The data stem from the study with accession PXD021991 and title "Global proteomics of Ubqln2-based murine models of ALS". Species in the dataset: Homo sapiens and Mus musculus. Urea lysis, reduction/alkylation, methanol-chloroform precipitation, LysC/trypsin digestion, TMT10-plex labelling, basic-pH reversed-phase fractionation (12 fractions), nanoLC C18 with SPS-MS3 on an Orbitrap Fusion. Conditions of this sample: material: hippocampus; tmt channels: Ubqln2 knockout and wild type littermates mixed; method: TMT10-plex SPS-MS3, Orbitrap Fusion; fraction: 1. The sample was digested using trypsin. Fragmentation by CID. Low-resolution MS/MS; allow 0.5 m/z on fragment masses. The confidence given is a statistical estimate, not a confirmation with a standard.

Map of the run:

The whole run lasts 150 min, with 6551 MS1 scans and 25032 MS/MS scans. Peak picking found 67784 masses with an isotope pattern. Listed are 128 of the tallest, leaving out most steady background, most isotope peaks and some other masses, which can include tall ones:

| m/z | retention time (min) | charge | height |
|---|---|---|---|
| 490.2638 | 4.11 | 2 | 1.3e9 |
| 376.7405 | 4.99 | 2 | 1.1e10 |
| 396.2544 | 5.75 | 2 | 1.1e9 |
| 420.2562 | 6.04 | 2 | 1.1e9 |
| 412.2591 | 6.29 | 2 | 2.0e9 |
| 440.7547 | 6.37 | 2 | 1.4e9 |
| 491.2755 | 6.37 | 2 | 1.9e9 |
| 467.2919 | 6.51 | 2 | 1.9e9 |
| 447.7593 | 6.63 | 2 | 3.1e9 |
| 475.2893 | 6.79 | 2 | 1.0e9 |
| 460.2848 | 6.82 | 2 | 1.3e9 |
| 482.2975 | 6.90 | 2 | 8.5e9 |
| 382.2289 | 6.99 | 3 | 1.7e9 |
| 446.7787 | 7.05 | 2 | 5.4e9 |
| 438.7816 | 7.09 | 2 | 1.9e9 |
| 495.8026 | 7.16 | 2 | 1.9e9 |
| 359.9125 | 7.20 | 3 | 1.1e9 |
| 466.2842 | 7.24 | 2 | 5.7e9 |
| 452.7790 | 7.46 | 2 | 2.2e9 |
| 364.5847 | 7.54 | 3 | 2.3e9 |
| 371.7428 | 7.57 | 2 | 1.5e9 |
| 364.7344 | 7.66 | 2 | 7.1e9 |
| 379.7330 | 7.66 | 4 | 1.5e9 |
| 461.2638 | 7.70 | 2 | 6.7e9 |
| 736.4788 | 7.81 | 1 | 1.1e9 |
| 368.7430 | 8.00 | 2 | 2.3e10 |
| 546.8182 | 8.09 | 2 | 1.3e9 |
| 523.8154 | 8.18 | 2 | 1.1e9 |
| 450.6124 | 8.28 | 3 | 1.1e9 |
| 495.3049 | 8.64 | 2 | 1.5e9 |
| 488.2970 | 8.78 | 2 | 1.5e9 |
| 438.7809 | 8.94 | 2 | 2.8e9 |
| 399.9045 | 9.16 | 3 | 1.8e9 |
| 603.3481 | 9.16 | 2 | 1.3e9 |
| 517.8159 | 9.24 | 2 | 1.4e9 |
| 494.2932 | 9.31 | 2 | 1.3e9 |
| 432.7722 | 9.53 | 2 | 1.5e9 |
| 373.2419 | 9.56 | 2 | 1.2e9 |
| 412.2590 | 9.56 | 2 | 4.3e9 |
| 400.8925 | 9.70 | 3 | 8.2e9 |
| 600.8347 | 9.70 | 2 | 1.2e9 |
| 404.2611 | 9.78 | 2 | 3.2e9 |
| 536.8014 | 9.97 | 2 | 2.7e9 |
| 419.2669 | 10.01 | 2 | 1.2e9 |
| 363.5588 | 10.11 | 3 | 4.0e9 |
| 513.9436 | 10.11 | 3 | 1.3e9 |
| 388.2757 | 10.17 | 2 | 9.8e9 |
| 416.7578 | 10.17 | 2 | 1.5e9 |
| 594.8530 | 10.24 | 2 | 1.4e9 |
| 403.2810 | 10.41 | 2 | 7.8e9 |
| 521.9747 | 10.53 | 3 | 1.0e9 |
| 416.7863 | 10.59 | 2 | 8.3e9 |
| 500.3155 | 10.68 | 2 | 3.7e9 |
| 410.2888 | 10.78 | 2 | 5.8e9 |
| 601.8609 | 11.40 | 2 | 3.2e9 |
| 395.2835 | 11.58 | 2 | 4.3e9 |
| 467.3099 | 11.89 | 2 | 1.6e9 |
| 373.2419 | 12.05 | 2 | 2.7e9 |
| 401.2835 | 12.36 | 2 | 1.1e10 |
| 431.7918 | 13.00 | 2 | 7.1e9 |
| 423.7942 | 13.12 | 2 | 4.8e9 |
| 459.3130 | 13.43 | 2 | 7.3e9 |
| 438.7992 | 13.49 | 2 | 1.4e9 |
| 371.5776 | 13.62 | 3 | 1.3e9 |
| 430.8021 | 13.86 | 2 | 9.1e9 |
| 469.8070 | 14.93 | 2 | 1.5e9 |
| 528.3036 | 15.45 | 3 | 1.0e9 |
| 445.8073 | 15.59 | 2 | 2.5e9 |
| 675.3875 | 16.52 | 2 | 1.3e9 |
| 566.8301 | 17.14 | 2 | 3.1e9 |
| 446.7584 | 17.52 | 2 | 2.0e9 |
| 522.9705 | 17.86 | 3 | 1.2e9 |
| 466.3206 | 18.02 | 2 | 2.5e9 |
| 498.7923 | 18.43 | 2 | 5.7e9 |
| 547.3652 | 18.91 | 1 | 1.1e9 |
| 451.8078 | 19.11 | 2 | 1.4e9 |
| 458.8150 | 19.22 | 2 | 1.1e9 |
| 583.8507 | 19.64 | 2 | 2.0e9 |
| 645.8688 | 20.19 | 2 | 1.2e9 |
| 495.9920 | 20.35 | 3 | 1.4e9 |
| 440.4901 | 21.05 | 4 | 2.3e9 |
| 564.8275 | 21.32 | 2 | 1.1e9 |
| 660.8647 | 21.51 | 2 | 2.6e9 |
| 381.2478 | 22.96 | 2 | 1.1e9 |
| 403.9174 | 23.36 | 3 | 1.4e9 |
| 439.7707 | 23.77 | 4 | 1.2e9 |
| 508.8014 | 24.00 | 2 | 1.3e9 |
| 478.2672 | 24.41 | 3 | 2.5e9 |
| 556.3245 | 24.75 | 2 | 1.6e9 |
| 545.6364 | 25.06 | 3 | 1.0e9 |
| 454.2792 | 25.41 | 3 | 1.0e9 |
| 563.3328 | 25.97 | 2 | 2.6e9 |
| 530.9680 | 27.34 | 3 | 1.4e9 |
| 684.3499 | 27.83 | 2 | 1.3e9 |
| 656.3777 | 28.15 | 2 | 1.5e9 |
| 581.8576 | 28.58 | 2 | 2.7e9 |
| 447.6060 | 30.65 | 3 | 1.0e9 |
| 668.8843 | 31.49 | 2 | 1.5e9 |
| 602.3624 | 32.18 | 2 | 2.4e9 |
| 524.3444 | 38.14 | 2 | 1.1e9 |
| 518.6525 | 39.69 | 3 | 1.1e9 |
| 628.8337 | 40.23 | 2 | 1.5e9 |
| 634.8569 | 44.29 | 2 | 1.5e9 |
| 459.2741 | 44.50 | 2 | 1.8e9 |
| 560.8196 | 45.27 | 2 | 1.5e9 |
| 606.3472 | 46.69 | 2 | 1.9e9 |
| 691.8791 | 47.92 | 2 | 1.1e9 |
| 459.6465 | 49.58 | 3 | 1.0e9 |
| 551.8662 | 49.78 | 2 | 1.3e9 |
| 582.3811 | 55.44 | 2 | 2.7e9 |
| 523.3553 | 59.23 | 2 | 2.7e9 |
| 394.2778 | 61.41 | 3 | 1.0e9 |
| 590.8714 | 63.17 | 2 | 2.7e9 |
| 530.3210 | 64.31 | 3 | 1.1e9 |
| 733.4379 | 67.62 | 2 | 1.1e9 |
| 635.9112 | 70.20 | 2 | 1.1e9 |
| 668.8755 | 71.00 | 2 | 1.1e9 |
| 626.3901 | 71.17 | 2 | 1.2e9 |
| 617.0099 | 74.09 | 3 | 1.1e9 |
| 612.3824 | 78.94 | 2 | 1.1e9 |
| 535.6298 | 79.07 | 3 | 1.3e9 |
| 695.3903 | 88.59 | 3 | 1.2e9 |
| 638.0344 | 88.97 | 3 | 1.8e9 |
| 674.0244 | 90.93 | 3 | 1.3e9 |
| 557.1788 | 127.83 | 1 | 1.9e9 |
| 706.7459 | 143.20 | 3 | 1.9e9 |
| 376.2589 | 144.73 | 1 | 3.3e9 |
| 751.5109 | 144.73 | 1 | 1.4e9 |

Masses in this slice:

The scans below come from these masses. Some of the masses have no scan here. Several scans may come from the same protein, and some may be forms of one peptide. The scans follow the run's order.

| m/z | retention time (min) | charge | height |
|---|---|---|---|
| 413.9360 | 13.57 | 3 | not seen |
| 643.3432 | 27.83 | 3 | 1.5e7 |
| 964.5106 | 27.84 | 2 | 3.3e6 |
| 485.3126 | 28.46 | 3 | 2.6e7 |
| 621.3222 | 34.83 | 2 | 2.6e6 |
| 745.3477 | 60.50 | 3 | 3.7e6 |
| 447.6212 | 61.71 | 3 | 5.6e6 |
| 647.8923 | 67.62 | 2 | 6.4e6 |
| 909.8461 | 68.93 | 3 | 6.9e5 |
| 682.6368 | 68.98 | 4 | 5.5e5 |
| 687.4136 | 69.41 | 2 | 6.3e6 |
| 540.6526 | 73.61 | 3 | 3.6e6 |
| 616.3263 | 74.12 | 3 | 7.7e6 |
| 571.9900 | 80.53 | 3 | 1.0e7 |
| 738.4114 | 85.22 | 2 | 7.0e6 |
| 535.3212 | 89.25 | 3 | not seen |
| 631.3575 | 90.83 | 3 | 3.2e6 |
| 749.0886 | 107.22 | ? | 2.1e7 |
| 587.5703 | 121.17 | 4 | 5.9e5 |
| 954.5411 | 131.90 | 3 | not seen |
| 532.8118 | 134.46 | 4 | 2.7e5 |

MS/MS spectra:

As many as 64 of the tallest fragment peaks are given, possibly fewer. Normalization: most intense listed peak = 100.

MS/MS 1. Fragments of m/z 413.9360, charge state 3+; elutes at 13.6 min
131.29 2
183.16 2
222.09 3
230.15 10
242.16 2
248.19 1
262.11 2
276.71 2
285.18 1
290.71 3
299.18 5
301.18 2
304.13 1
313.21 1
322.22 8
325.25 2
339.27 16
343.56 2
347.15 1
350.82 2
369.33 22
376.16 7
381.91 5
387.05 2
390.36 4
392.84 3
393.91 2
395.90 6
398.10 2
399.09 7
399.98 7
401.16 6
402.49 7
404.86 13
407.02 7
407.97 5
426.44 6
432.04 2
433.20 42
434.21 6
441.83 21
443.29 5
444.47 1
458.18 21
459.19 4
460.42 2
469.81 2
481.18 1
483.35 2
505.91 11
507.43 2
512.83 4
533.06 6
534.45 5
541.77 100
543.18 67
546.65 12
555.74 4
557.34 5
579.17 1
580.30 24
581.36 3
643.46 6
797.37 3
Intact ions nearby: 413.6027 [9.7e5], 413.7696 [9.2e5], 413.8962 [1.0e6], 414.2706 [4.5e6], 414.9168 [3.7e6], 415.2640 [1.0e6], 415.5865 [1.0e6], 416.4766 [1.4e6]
Potential peptides:
1. (+229.16)-GRPGPLGK(+229.16) | very strong
From: Liprin-alpha 1 (Ppfia1, B8QI33)
Peak annotations: [(376.16, "y_1"), (433.20, "y_2"), (643.46, "y_4"), (322.22, "y_4++"), (797.37, "y_6"), (443.29, "b_2"), (299.18, "b_4++"), (580.30, "b_4-NH3"), (434.21, "y_2 M+1"), (444.47, "b_2 M+1"), (581.36, "b_4-NH3 M+1")]

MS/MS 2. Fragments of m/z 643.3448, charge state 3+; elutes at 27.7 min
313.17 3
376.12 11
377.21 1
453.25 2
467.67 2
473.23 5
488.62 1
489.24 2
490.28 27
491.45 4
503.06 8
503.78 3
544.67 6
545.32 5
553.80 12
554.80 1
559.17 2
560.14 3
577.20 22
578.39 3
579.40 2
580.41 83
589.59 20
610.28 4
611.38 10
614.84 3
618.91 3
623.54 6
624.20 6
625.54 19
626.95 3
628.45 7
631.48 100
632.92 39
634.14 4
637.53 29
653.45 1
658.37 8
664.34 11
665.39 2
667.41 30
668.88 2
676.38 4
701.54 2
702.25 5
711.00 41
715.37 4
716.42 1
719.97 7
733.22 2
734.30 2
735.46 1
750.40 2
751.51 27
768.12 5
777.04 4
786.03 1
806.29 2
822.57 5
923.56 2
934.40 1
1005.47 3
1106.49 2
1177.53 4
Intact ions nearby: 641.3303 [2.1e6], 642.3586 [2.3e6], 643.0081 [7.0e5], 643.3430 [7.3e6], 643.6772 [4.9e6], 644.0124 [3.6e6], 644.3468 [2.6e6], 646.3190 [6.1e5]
Potential peptides:
1. (+229.16)-ALMSSSQATASSSNK(+229.16) | very strong
From: Proteasome adapter and scaffold protein ECM29 (Ecpas, Q6PDI5)
Peak annotations: [(376.12, "y_1"), (490.28, "y_2"), (577.20, "y_3"), (664.34, "y_4"), (751.51, "y_5"), (822.57, "y_6"), (923.56, "y_7"), (545.32, "b_3"), (934.40, "b_7"), (1005.47, "b_8"), (1106.49, "b_9"), (553.80, "b_9++"), (1177.53, "b_10"), (589.59, "b_10++"), (632.92, "b_11++"), (676.38, "b_12++"), (719.97, "b_13++"), (777.04, "b_14++"), (473.23, "y_2-NH3"), (580.41, "b_10-H2O++"), (667.41, "b_12-H2O++"), (711.00, "b_13-H2O++"), (637.53, "prec-H2O+++"), (377.21, "y_1 M+1"), (491.45, "y_2 M+1"), (578.39, "y_3 M+1"), (665.39, "y_4 M+1")]

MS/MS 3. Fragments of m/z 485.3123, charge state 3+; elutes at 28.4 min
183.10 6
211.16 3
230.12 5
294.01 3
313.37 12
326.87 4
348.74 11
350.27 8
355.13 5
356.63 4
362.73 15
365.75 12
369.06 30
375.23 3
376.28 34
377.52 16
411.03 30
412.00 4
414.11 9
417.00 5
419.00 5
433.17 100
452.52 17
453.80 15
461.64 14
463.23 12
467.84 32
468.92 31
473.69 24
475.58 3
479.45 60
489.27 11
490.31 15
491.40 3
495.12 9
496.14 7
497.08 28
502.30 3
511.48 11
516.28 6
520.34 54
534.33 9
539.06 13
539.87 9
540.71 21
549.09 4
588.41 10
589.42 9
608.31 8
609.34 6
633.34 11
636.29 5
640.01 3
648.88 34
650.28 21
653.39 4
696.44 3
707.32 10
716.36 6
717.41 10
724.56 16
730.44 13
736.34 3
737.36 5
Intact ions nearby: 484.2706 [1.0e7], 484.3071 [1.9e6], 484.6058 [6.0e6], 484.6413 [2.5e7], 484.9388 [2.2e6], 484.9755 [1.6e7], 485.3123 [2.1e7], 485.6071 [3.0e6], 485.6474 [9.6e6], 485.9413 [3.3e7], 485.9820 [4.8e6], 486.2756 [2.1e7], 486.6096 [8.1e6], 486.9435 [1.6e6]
Potential peptides:
1. (+229.16)-RPAVAPLSGK(+229.16) | very strong
From: [F-actin]-monooxygenase MICAL3 (Mical3, Q8CJ19)
Peak annotations: [(376.28, "y_1"), (433.17, "y_2"), (520.34, "y_3"), (633.34, "y_4"), (730.44, "y_5"), (365.75, "y_5++"), (653.39, "b_4"), (724.56, "b_5"), (362.73, "b_5++"), (411.03, "b_6++"), (467.84, "b_7++"), (511.48, "b_8++"), (479.45, "prec-H2O+++")]

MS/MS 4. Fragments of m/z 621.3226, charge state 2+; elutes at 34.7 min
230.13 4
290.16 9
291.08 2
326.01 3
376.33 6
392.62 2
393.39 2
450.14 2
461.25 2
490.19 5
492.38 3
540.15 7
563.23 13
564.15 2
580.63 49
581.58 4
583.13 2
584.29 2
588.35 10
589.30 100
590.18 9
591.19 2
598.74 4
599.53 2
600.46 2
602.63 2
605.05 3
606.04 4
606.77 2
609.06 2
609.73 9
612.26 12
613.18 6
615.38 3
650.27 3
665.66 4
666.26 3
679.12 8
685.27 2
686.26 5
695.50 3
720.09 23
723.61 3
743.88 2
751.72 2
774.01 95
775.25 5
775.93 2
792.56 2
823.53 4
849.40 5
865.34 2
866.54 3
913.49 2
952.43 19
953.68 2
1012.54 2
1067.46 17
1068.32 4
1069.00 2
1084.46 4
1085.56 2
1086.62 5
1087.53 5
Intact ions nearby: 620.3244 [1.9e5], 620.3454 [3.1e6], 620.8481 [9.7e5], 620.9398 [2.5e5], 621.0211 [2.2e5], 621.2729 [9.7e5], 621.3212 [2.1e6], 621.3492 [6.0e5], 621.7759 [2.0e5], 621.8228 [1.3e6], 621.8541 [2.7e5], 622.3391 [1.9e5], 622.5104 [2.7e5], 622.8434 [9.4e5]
Potential peptides:
1. (+229.16)-YGLPYEDR | very strong
From: Matrix metalloproteinase-17 (Mmp17, Q9R0S3)
Peak annotations: [(290.16, "y_2"), (679.12, "y_5"), (849.40, "y_7"), (450.14, "b_2"), (563.23, "b_3"), (823.53, "b_5"), (952.43, "b_6"), (1067.46, "b_7"), (612.26, "prec-H2O++"), (1068.32, "b_7 M+1")]

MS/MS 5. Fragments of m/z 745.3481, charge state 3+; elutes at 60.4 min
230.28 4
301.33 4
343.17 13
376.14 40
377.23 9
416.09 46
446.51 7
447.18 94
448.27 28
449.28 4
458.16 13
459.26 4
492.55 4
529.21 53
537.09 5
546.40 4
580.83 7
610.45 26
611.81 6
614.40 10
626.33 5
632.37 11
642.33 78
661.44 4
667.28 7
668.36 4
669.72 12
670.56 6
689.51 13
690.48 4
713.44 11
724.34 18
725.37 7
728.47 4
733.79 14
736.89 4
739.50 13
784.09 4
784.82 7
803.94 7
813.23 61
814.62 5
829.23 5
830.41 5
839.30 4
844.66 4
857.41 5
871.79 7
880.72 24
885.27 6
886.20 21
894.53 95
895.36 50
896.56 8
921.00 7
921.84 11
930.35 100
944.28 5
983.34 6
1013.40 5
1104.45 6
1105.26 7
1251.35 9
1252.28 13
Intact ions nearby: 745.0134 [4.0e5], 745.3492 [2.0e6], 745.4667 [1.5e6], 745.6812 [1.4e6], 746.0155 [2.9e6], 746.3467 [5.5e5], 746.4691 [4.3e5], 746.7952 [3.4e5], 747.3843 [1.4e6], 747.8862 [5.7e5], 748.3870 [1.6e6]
Potential peptides:
1. (+229.16)-IDPNC(+57.02)DC(+57.02)FSGDGGYAK(+229.16) | very strong
From: Teneurin-1 (Tenm1, Q9WTS4)
Peak annotations: [(376.14, "y_1"), (447.18, "y_2"), (610.45, "y_3"), (667.28, "y_4"), (724.34, "y_5"), (839.30, "y_6"), (983.34, "y_8"), (343.17, "b_1"), (458.16, "b_2"), (829.23, "b_5"), (944.28, "b_6"), (1104.45, "b_7"), (1251.35, "b_8"), (626.33, "b_8++"), (669.72, "b_9++"), (813.23, "b_13++"), (894.53, "b_14++"), (930.35, "b_15++"), (689.51, "b_10-H2O++"), (803.94, "b_13-H2O++"), (739.50, "prec-H2O+++"), (377.23, "y_1 M+1"), (448.27, "y_2 M+1"), (459.26, "b_2 M+1"), (668.36, "y_4 M+1"), (725.37, "y_5 M+1")]

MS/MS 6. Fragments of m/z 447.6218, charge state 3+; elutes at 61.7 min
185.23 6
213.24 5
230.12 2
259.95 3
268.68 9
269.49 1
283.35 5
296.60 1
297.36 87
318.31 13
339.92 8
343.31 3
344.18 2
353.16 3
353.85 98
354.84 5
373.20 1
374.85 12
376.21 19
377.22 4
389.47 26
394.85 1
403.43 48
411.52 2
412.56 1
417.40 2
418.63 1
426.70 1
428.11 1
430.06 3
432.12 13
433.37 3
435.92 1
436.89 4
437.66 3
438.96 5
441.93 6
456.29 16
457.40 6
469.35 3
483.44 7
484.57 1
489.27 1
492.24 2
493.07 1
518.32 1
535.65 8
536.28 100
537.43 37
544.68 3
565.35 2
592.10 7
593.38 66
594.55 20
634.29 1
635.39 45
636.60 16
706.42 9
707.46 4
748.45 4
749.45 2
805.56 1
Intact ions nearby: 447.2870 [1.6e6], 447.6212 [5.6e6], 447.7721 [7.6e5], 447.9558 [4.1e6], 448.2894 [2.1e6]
Potential peptides:
1. (+229.16)-IIHLVC(+57.02)K(+229.16) | very strong
From: Protein tyrosine phosphatase domain-containing protein 1 (Ptpdc1, Q6NZK8)
Peak annotations: [(376.21, "y_1"), (536.28, "y_2"), (268.68, "y_2++"), (635.39, "y_3"), (318.31, "y_3++"), (748.45, "y_4"), (374.85, "y_4++"), (343.31, "b_1"), (456.29, "b_2"), (593.38, "b_3"), (297.36, "b_3++"), (706.42, "b_4"), (353.85, "b_4++"), (805.56, "b_5"), (403.43, "b_5++"), (483.44, "b_6++"), (565.35, "a_3"), (377.22, "y_1 M+1"), (457.40, "b_2 M+1"), (537.43, "y_2 M+1"), (594.55, "b_3 M+1"), (707.46, "b_4 M+1"), (749.45, "y_4 M+1")]

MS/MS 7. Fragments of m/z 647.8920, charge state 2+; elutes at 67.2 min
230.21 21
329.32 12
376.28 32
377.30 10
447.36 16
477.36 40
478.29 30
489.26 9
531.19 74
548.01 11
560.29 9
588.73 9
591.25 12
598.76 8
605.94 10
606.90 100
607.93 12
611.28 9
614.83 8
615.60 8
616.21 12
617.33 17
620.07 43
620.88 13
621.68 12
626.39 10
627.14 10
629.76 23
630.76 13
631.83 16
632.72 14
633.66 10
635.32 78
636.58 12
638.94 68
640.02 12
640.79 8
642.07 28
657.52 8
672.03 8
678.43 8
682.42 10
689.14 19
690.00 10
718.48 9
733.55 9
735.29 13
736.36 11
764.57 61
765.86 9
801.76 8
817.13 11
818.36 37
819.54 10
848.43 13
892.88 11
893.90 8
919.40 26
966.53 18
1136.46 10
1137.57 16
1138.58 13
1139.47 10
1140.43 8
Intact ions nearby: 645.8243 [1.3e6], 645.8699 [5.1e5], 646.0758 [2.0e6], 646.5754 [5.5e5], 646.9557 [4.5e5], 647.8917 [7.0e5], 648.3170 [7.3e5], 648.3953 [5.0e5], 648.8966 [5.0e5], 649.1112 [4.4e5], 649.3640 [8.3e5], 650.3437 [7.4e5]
Potential peptides:
1. (+229.16)-VSDFGLAK(+229.16) | very strong
From: Megakaryocyte-associated tyrosine-protein kinase (Matk, P41242)
Peak annotations: [(376.28, "y_1"), (447.36, "y_2"), (560.29, "y_3"), (617.33, "y_4"), (764.57, "y_5"), (966.53, "y_7"), (329.32, "b_1"), (531.19, "b_3"), (678.43, "b_4"), (735.29, "b_5"), (848.43, "b_6"), (919.40, "b_7"), (638.94, "prec-H2O++"), (377.30, "y_1 M+1")]

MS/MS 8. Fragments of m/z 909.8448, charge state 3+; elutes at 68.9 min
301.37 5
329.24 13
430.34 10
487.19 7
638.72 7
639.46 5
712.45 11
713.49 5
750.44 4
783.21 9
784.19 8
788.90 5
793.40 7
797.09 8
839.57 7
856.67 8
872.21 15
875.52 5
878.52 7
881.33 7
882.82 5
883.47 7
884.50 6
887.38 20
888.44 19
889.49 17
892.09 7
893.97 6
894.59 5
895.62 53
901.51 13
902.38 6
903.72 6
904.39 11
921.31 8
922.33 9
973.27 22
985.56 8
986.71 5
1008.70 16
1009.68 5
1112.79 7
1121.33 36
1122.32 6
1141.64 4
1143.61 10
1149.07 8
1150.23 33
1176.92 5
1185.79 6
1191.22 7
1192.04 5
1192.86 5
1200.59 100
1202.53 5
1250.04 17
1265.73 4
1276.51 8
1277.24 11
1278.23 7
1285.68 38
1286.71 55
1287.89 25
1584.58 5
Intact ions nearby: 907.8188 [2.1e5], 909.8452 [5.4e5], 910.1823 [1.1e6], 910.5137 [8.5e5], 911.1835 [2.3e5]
Potential peptides:
1. (+229.16)-VTGPQATTGTPLVTMRPASQAGK(+229.16) | very strong
From: Host cell factor 1 (Hcfc1, Q61191)
Peak annotations: [(887.38, "y_7"), (872.21, "y_15++"), (922.33, "y_16++"), (973.27, "y_17++"), (1008.70, "y_18++"), (1121.33, "y_20++"), (1200.59, "y_22++"), (329.24, "b_1"), (430.34, "b_2"), (712.45, "b_5"), (985.56, "b_8"), (1143.61, "b_10"), (1176.92, "b_22++"), (1191.22, "y_22-H2O++"), (713.49, "b_5 M+1"), (986.71, "b_8 M+1")]

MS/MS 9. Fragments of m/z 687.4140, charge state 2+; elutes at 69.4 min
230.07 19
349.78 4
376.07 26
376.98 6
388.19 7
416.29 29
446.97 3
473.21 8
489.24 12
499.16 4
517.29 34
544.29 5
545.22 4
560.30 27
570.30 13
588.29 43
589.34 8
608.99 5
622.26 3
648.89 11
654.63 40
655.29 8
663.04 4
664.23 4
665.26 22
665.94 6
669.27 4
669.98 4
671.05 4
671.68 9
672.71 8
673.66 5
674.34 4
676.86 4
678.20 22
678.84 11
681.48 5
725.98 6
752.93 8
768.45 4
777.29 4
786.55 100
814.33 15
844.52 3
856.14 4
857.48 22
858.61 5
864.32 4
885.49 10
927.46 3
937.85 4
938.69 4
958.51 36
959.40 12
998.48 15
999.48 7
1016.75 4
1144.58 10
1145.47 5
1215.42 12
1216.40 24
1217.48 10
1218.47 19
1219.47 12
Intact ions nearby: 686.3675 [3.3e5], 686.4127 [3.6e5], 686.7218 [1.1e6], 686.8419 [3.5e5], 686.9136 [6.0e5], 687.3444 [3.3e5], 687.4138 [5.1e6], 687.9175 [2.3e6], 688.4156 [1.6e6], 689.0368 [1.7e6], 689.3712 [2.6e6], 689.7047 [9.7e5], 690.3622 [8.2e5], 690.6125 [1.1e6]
Potential peptides:
1. (+229.16)-WTAPEALK(+229.16) | very strong
From: Megakaryocyte-associated tyrosine-protein kinase (Matk, P41242)
Peak annotations: [(376.07, "y_1"), (786.55, "y_5"), (857.48, "y_6"), (958.51, "y_7"), (416.29, "b_1"), (517.29, "b_2"), (588.29, "b_3"), (814.33, "b_5"), (885.49, "b_6"), (998.48, "b_7"), (768.45, "y_5-H2O"), (499.16, "b_2-H2O"), (570.30, "b_3-H2O"), (388.19, "a_1"), (489.24, "a_2 or y_2"), (560.30, "y_3 or a_3"), (678.20, "prec-H2O++"), (376.98, "y_1 M+1"), (589.34, "b_3 M+1"), (858.61, "y_6 M+1"), (959.40, "y_7 M+1"), (999.48, "b_7 M+1")]

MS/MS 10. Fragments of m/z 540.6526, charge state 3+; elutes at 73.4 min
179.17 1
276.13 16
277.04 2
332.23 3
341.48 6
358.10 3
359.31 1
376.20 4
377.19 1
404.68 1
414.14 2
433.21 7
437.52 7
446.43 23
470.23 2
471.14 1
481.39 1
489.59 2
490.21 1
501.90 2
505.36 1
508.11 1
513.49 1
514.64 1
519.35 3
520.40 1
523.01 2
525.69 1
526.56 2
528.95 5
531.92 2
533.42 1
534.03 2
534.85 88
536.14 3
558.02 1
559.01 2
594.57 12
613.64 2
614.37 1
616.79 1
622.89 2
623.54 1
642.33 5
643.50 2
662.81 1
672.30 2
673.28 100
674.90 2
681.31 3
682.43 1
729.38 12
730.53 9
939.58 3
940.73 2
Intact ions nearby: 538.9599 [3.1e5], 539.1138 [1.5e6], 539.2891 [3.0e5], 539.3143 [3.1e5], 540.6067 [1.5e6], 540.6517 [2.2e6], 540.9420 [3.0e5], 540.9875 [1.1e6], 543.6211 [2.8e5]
Potential peptides:
1. (+229.16)-ELGISPIM(+15.99)TGK(+229.16) | very strong
From: [F-actin]-monooxygenase MICAL3 (Mical3, Q8CJ19)
Peak annotations: [(376.20, "y_1"), (433.21, "y_2"), (681.31, "y_4"), (446.43, "y_6++"), (642.33, "b_4"), (729.38, "b_5"), (939.58, "b_7"), (594.57, "b_9++"), (377.19, "y_1 M+1"), (643.50, "b_4 M+1"), (682.43, "y_4 M+1")]

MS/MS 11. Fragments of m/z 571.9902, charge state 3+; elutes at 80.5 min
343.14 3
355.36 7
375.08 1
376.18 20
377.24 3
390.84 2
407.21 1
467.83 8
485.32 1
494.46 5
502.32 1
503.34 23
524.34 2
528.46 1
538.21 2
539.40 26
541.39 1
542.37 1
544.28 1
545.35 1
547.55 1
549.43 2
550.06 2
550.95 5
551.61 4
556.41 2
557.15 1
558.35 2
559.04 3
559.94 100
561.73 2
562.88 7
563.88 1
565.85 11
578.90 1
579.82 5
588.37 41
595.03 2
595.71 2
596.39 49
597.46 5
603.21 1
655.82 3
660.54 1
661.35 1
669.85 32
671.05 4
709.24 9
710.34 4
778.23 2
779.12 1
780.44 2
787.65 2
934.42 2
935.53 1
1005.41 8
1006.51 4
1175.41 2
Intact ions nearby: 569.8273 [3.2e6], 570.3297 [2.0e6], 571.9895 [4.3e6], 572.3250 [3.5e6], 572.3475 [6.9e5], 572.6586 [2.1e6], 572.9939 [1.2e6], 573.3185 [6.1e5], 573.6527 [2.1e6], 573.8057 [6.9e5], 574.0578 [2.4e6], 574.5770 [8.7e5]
Potential peptides:
1. (+229.16)-LSQNN(+0.98)FALGYK(+229.16) | weak
2. (+229.16)-LSQN(+0.98)NFALGYK(+229.16) | weak
3. (+229.16)-LSQ(+0.98)NNFALGYK(+229.16) | very weak
The site of the modification is ambiguous.
From: Non-selective voltage-gated ion channel VDAC3 (Vdac3, Q60931)
Peak annotations (best match): [(376.18, "y_1"), (539.40, "y_2"), (596.39, "y_3"), (709.24, "y_4"), (355.36, "y_4++"), (343.14, "b_1"), (467.83, "b_6++"), (1005.41, "b_7"), (503.34, "b_7++"), (559.94, "b_8++"), (588.37, "b_9++"), (669.85, "b_10++"), (550.95, "b_8-H2O++"), (565.85, "prec-H2O+++"), (377.24, "y_1 M+1"), (597.46, "y_3 M+1"), (710.34, "y_4 M+1"), (1006.51, "b_7 M+1")]

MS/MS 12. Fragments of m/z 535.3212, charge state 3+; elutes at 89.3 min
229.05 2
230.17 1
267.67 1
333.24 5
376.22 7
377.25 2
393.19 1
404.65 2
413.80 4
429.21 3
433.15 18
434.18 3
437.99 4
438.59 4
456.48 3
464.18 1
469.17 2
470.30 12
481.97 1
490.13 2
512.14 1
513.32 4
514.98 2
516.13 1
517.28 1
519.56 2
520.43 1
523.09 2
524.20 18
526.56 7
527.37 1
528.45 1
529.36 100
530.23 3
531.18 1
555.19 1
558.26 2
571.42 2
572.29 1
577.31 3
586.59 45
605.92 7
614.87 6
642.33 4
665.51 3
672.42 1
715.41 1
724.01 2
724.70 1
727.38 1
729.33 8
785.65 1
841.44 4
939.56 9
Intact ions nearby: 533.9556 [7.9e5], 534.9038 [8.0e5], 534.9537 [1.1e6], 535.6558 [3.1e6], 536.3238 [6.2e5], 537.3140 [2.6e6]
Against scan 10, the neutral mass is about 15.99 Da lighter. The peaks in common include that scan's b_4, b_5, b_7, y_1 and y_2. Shifted by that mass, divided by the ion's charge: scan 10's b_9++ to 586.59, y_4 to 665.51.
Potential peptides:
1. (+229.16)-ELGISPIMTGK(+229.16) | very strong
From: [F-actin]-monooxygenase MICAL3 (Mical3, Q8CJ19)
Peak annotations: [(376.22, "y_1"), (433.15, "y_2"), (665.51, "y_4"), (333.24, "y_4++"), (642.33, "b_4"), (729.33, "b_5"), (413.80, "b_6++"), (939.56, "b_7"), (470.30, "b_7++"), (586.59, "b_9++"), (429.21, "y_6-H2O++"), (404.65, "b_6-H2O++"), (577.31, "b_9-H2O++"), (605.92, "b_10-H2O++"), (377.25, "y_1 M+1"), (434.18, "y_2 M+1")]

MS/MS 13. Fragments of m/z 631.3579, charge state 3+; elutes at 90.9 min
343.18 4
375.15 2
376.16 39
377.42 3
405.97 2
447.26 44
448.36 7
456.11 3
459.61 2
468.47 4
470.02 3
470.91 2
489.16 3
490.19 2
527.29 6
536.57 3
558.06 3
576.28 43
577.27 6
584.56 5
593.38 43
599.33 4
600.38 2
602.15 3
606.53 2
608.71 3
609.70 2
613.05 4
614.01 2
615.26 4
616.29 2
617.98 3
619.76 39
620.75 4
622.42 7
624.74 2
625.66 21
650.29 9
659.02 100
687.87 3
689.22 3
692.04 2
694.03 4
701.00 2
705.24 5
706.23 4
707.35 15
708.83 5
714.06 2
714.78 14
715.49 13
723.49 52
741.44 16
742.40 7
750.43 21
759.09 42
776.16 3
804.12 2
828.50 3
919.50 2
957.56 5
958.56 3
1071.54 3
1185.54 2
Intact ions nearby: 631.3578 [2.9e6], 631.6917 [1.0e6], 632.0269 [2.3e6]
Potential peptides:
1. (+229.16)-ILATLSENNMEAK(+229.16) | very strong
From: Large ribosomal subunit protein mL46 (Mrpl46, Q9EQI8)
Peak annotations: [(376.16, "y_1"), (447.26, "y_2"), (576.28, "y_3"), (707.35, "y_4"), (343.18, "b_1"), (527.29, "b_3"), (741.44, "b_5"), (828.50, "b_6"), (957.56, "b_7"), (1071.54, "b_8"), (1185.54, "b_9"), (593.38, "b_9++"), (659.02, "b_10++"), (723.49, "b_11++"), (759.09, "b_12++"), (650.29, "b_10-H2O++ or b_10-NH3++"), (714.78, "b_11-H2O++ or b_11-NH3++"), (625.66, "prec-H2O+++"), (448.36, "y_2 M+1"), (577.27, "y_3 M+1"), (742.40, "b_5 M+1"), (958.56, "b_7 M+1")]

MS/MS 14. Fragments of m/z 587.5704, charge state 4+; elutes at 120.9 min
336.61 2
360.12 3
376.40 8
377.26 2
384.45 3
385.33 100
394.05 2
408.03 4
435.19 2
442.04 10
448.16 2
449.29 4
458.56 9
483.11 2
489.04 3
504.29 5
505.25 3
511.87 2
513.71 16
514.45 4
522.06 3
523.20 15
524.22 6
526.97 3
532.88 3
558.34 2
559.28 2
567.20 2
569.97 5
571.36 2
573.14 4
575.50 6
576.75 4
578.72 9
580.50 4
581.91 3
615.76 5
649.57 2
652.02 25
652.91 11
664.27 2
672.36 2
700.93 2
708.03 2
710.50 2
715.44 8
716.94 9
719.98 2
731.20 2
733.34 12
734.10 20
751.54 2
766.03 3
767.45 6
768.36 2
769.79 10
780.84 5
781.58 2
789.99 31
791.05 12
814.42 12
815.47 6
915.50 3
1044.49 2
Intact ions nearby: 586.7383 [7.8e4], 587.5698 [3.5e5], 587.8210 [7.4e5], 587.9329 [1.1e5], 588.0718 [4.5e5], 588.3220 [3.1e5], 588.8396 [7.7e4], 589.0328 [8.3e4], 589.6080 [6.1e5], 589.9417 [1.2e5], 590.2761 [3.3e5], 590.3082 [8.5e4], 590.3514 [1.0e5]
Potential peptides:
1. (+229.16)-DAWLVTEEEYIPPAGAK(+229.16) | very strong
From: Proteasome adapter and scaffold protein ECM29 (Ecpas, Q6PDI5)
Peak annotations: [(376.40, "y_1"), (504.29, "y_3"), (575.50, "y_4"), (672.36, "y_5"), (769.79, "y_6"), (385.33, "y_6++"), (442.04, "y_7++"), (716.94, "y_11++"), (767.45, "y_12++"), (715.44, "b_4"), (814.42, "b_5"), (915.50, "b_6"), (458.56, "b_6++"), (652.02, "b_9++"), (733.34, "b_10++"), (789.99, "b_11++"), (523.20, "y_8++ or b_7++"), (377.26, "y_1 M+1"), (815.47, "b_5 M+1")]

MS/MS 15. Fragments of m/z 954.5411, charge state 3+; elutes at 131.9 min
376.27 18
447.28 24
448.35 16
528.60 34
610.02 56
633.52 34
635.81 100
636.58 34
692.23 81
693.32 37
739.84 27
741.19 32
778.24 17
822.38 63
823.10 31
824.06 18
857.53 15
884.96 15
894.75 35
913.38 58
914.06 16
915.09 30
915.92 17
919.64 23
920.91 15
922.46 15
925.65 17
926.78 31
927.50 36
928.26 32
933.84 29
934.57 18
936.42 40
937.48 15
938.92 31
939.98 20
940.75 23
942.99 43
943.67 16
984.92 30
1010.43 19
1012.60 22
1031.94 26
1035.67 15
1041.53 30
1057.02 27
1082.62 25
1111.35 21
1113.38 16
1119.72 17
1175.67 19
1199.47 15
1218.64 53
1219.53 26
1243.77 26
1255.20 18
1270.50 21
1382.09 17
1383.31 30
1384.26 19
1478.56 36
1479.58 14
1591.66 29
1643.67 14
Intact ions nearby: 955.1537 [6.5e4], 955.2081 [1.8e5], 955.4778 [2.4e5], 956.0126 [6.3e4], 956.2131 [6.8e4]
Potential peptides:
1. (+229.16)-EK(+229.16)PQDVDLPYPLNNFSVAK(+229.16) | very strong
From: RAC-gamma serine/threonine-protein kinase (Akt3, Q9WUA6)
Peak annotations: [(376.27, "y_1"), (447.28, "y_2"), (633.52, "y_4"), (1218.64, "y_9"), (610.02, "y_9++"), (1478.56, "y_11"), (739.84, "y_11++"), (1591.66, "y_12"), (1270.50, "b_7"), (635.81, "b_7++"), (692.23, "b_8++"), (741.19, "b_9++"), (1643.67, "b_10"), (822.38, "b_10++"), (927.50, "b_12++"), (984.92, "b_13++"), (1041.53, "b_14++"), (1243.77, "b_18++"), (894.75, "y_6 or y_14-H2O++"), (1219.53, "y_9 M+1"), (1479.58, "y_11 M+1")]

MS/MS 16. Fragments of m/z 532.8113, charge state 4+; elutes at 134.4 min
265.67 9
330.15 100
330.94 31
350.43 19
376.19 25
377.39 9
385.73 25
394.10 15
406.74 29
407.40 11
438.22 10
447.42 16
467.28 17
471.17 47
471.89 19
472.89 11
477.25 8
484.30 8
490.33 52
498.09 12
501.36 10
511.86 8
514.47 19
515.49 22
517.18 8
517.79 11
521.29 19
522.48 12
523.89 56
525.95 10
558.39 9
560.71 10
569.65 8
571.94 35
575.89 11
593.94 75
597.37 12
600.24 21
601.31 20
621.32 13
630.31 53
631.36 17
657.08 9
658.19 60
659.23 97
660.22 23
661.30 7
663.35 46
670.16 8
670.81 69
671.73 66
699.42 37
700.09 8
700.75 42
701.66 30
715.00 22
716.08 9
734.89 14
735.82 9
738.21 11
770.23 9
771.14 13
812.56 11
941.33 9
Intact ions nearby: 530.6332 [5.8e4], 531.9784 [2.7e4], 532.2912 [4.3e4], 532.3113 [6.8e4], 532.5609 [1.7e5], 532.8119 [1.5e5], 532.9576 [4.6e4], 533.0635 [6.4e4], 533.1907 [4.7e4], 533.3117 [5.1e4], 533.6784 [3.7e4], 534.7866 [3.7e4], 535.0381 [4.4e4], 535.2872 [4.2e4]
Potential peptides:
1. (+229.16)-ALSVVLEQDGVQPWK(+229.16) picked at isotope +1 | very strong
From: HBS1-like protein (Hbs1l, Q69ZS7)
Peak annotations: [(376.19, "y_1"), (659.23, "y_3"), (330.15, "y_3++"), (593.94, "y_8++"), (658.19, "y_9++"), (715.00, "y_10++"), (501.36, "b_3"), (600.24, "b_4"), (699.42, "b_5"), (812.56, "b_6"), (471.17, "b_7++"), (621.32, "b_10++"), (670.81, "b_11++"), (734.89, "b_12++"), (484.30, "b_3-NH3"), (660.22, "y_3 M+1")]

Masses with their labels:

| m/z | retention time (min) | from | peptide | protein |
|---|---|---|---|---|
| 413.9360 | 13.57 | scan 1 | (+229.16)-GRPGPLGK(+229.16) | Ppfia1 |
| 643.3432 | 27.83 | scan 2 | (+229.16)-ALMSSSQATASSSNK(+229.16) | Ecpas |
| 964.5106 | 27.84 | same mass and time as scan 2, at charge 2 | (+229.16)-ALMSSSQATASSSNK(+229.16) | Ecpas |
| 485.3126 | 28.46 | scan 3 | (+229.16)-RPAVAPLSGK(+229.16) | Mical3 |
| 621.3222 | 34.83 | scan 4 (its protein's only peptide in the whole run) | (+229.16)-YGLPYEDR | Mmp17 (rests on one peptide) |
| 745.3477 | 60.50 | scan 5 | (+229.16)-IDPNC(+57.02)DC(+57.02)FSGDGGYAK(+229.16) | Tenm1 |
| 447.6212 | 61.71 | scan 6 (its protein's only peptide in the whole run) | (+229.16)-IIHLVC(+57.02)K(+229.16) | Ptpdc1 (rests on one peptide) |
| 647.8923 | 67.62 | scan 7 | (+229.16)-VSDFGLAK(+229.16) | Matk |
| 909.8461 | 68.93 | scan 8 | (+229.16)-VTGPQATTGTPLVTMRPASQAGK(+229.16) | Hcfc1 |
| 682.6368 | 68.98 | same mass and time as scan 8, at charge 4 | (+229.16)-VTGPQATTGTPLVTMRPASQAGK(+229.16) | Hcfc1 |
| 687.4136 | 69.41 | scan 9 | (+229.16)-WTAPEALK(+229.16) | Matk |
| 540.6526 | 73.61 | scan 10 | (+229.16)-ELGISPIM(+15.99)TGK(+229.16) | Mical3 |
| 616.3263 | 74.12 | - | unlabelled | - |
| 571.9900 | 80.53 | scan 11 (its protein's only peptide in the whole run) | (+229.16)-LSQNN(+0.98)FALGYK(+229.16) (site uncertain) | Vdac3 (rests on one peptide) |
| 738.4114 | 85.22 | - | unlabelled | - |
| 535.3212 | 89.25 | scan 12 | (+229.16)-ELGISPIMTGK(+229.16) | Mical3 |
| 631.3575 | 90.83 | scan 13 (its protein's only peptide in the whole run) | (+229.16)-ILATLSENNMEAK(+229.16) | Mrpl46 (rests on one peptide) |
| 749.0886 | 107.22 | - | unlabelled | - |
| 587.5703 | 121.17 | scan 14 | (+229.16)-DAWLVTEEEYIPPAGAK(+229.16) | Ecpas |
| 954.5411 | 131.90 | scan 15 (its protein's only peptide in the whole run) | (+229.16)-EK(+229.16)PQDVDLPYPLNNFSVAK(+229.16) | Akt3 (rests on one peptide) |
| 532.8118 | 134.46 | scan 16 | (+229.16)-ALSVVLEQDGVQPWK(+229.16) picked at isotope +1 | Hbs1l |

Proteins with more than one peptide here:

- Scans 2 and 14: 2 peptides of Proteasome adapter and scaffold protein ECM29 (Ecpas, Q6PDI5). These scans cover residues 627-641 and 913-929 of its 1840 residues.
- Scans 3, 10 and 12: 2 peptides of [F-actin]-monooxygenase MICAL3 (Mical3, Q8CJ19). These scans cover residues 589-599 and 830-839 of its 1993 residues.
- Scans 7 and 9: 2 peptides of Megakaryocyte-associated tyrosine-protein kinase (Matk, P41242). These scans cover residues 366-373 and 388-395 of its 505 residues.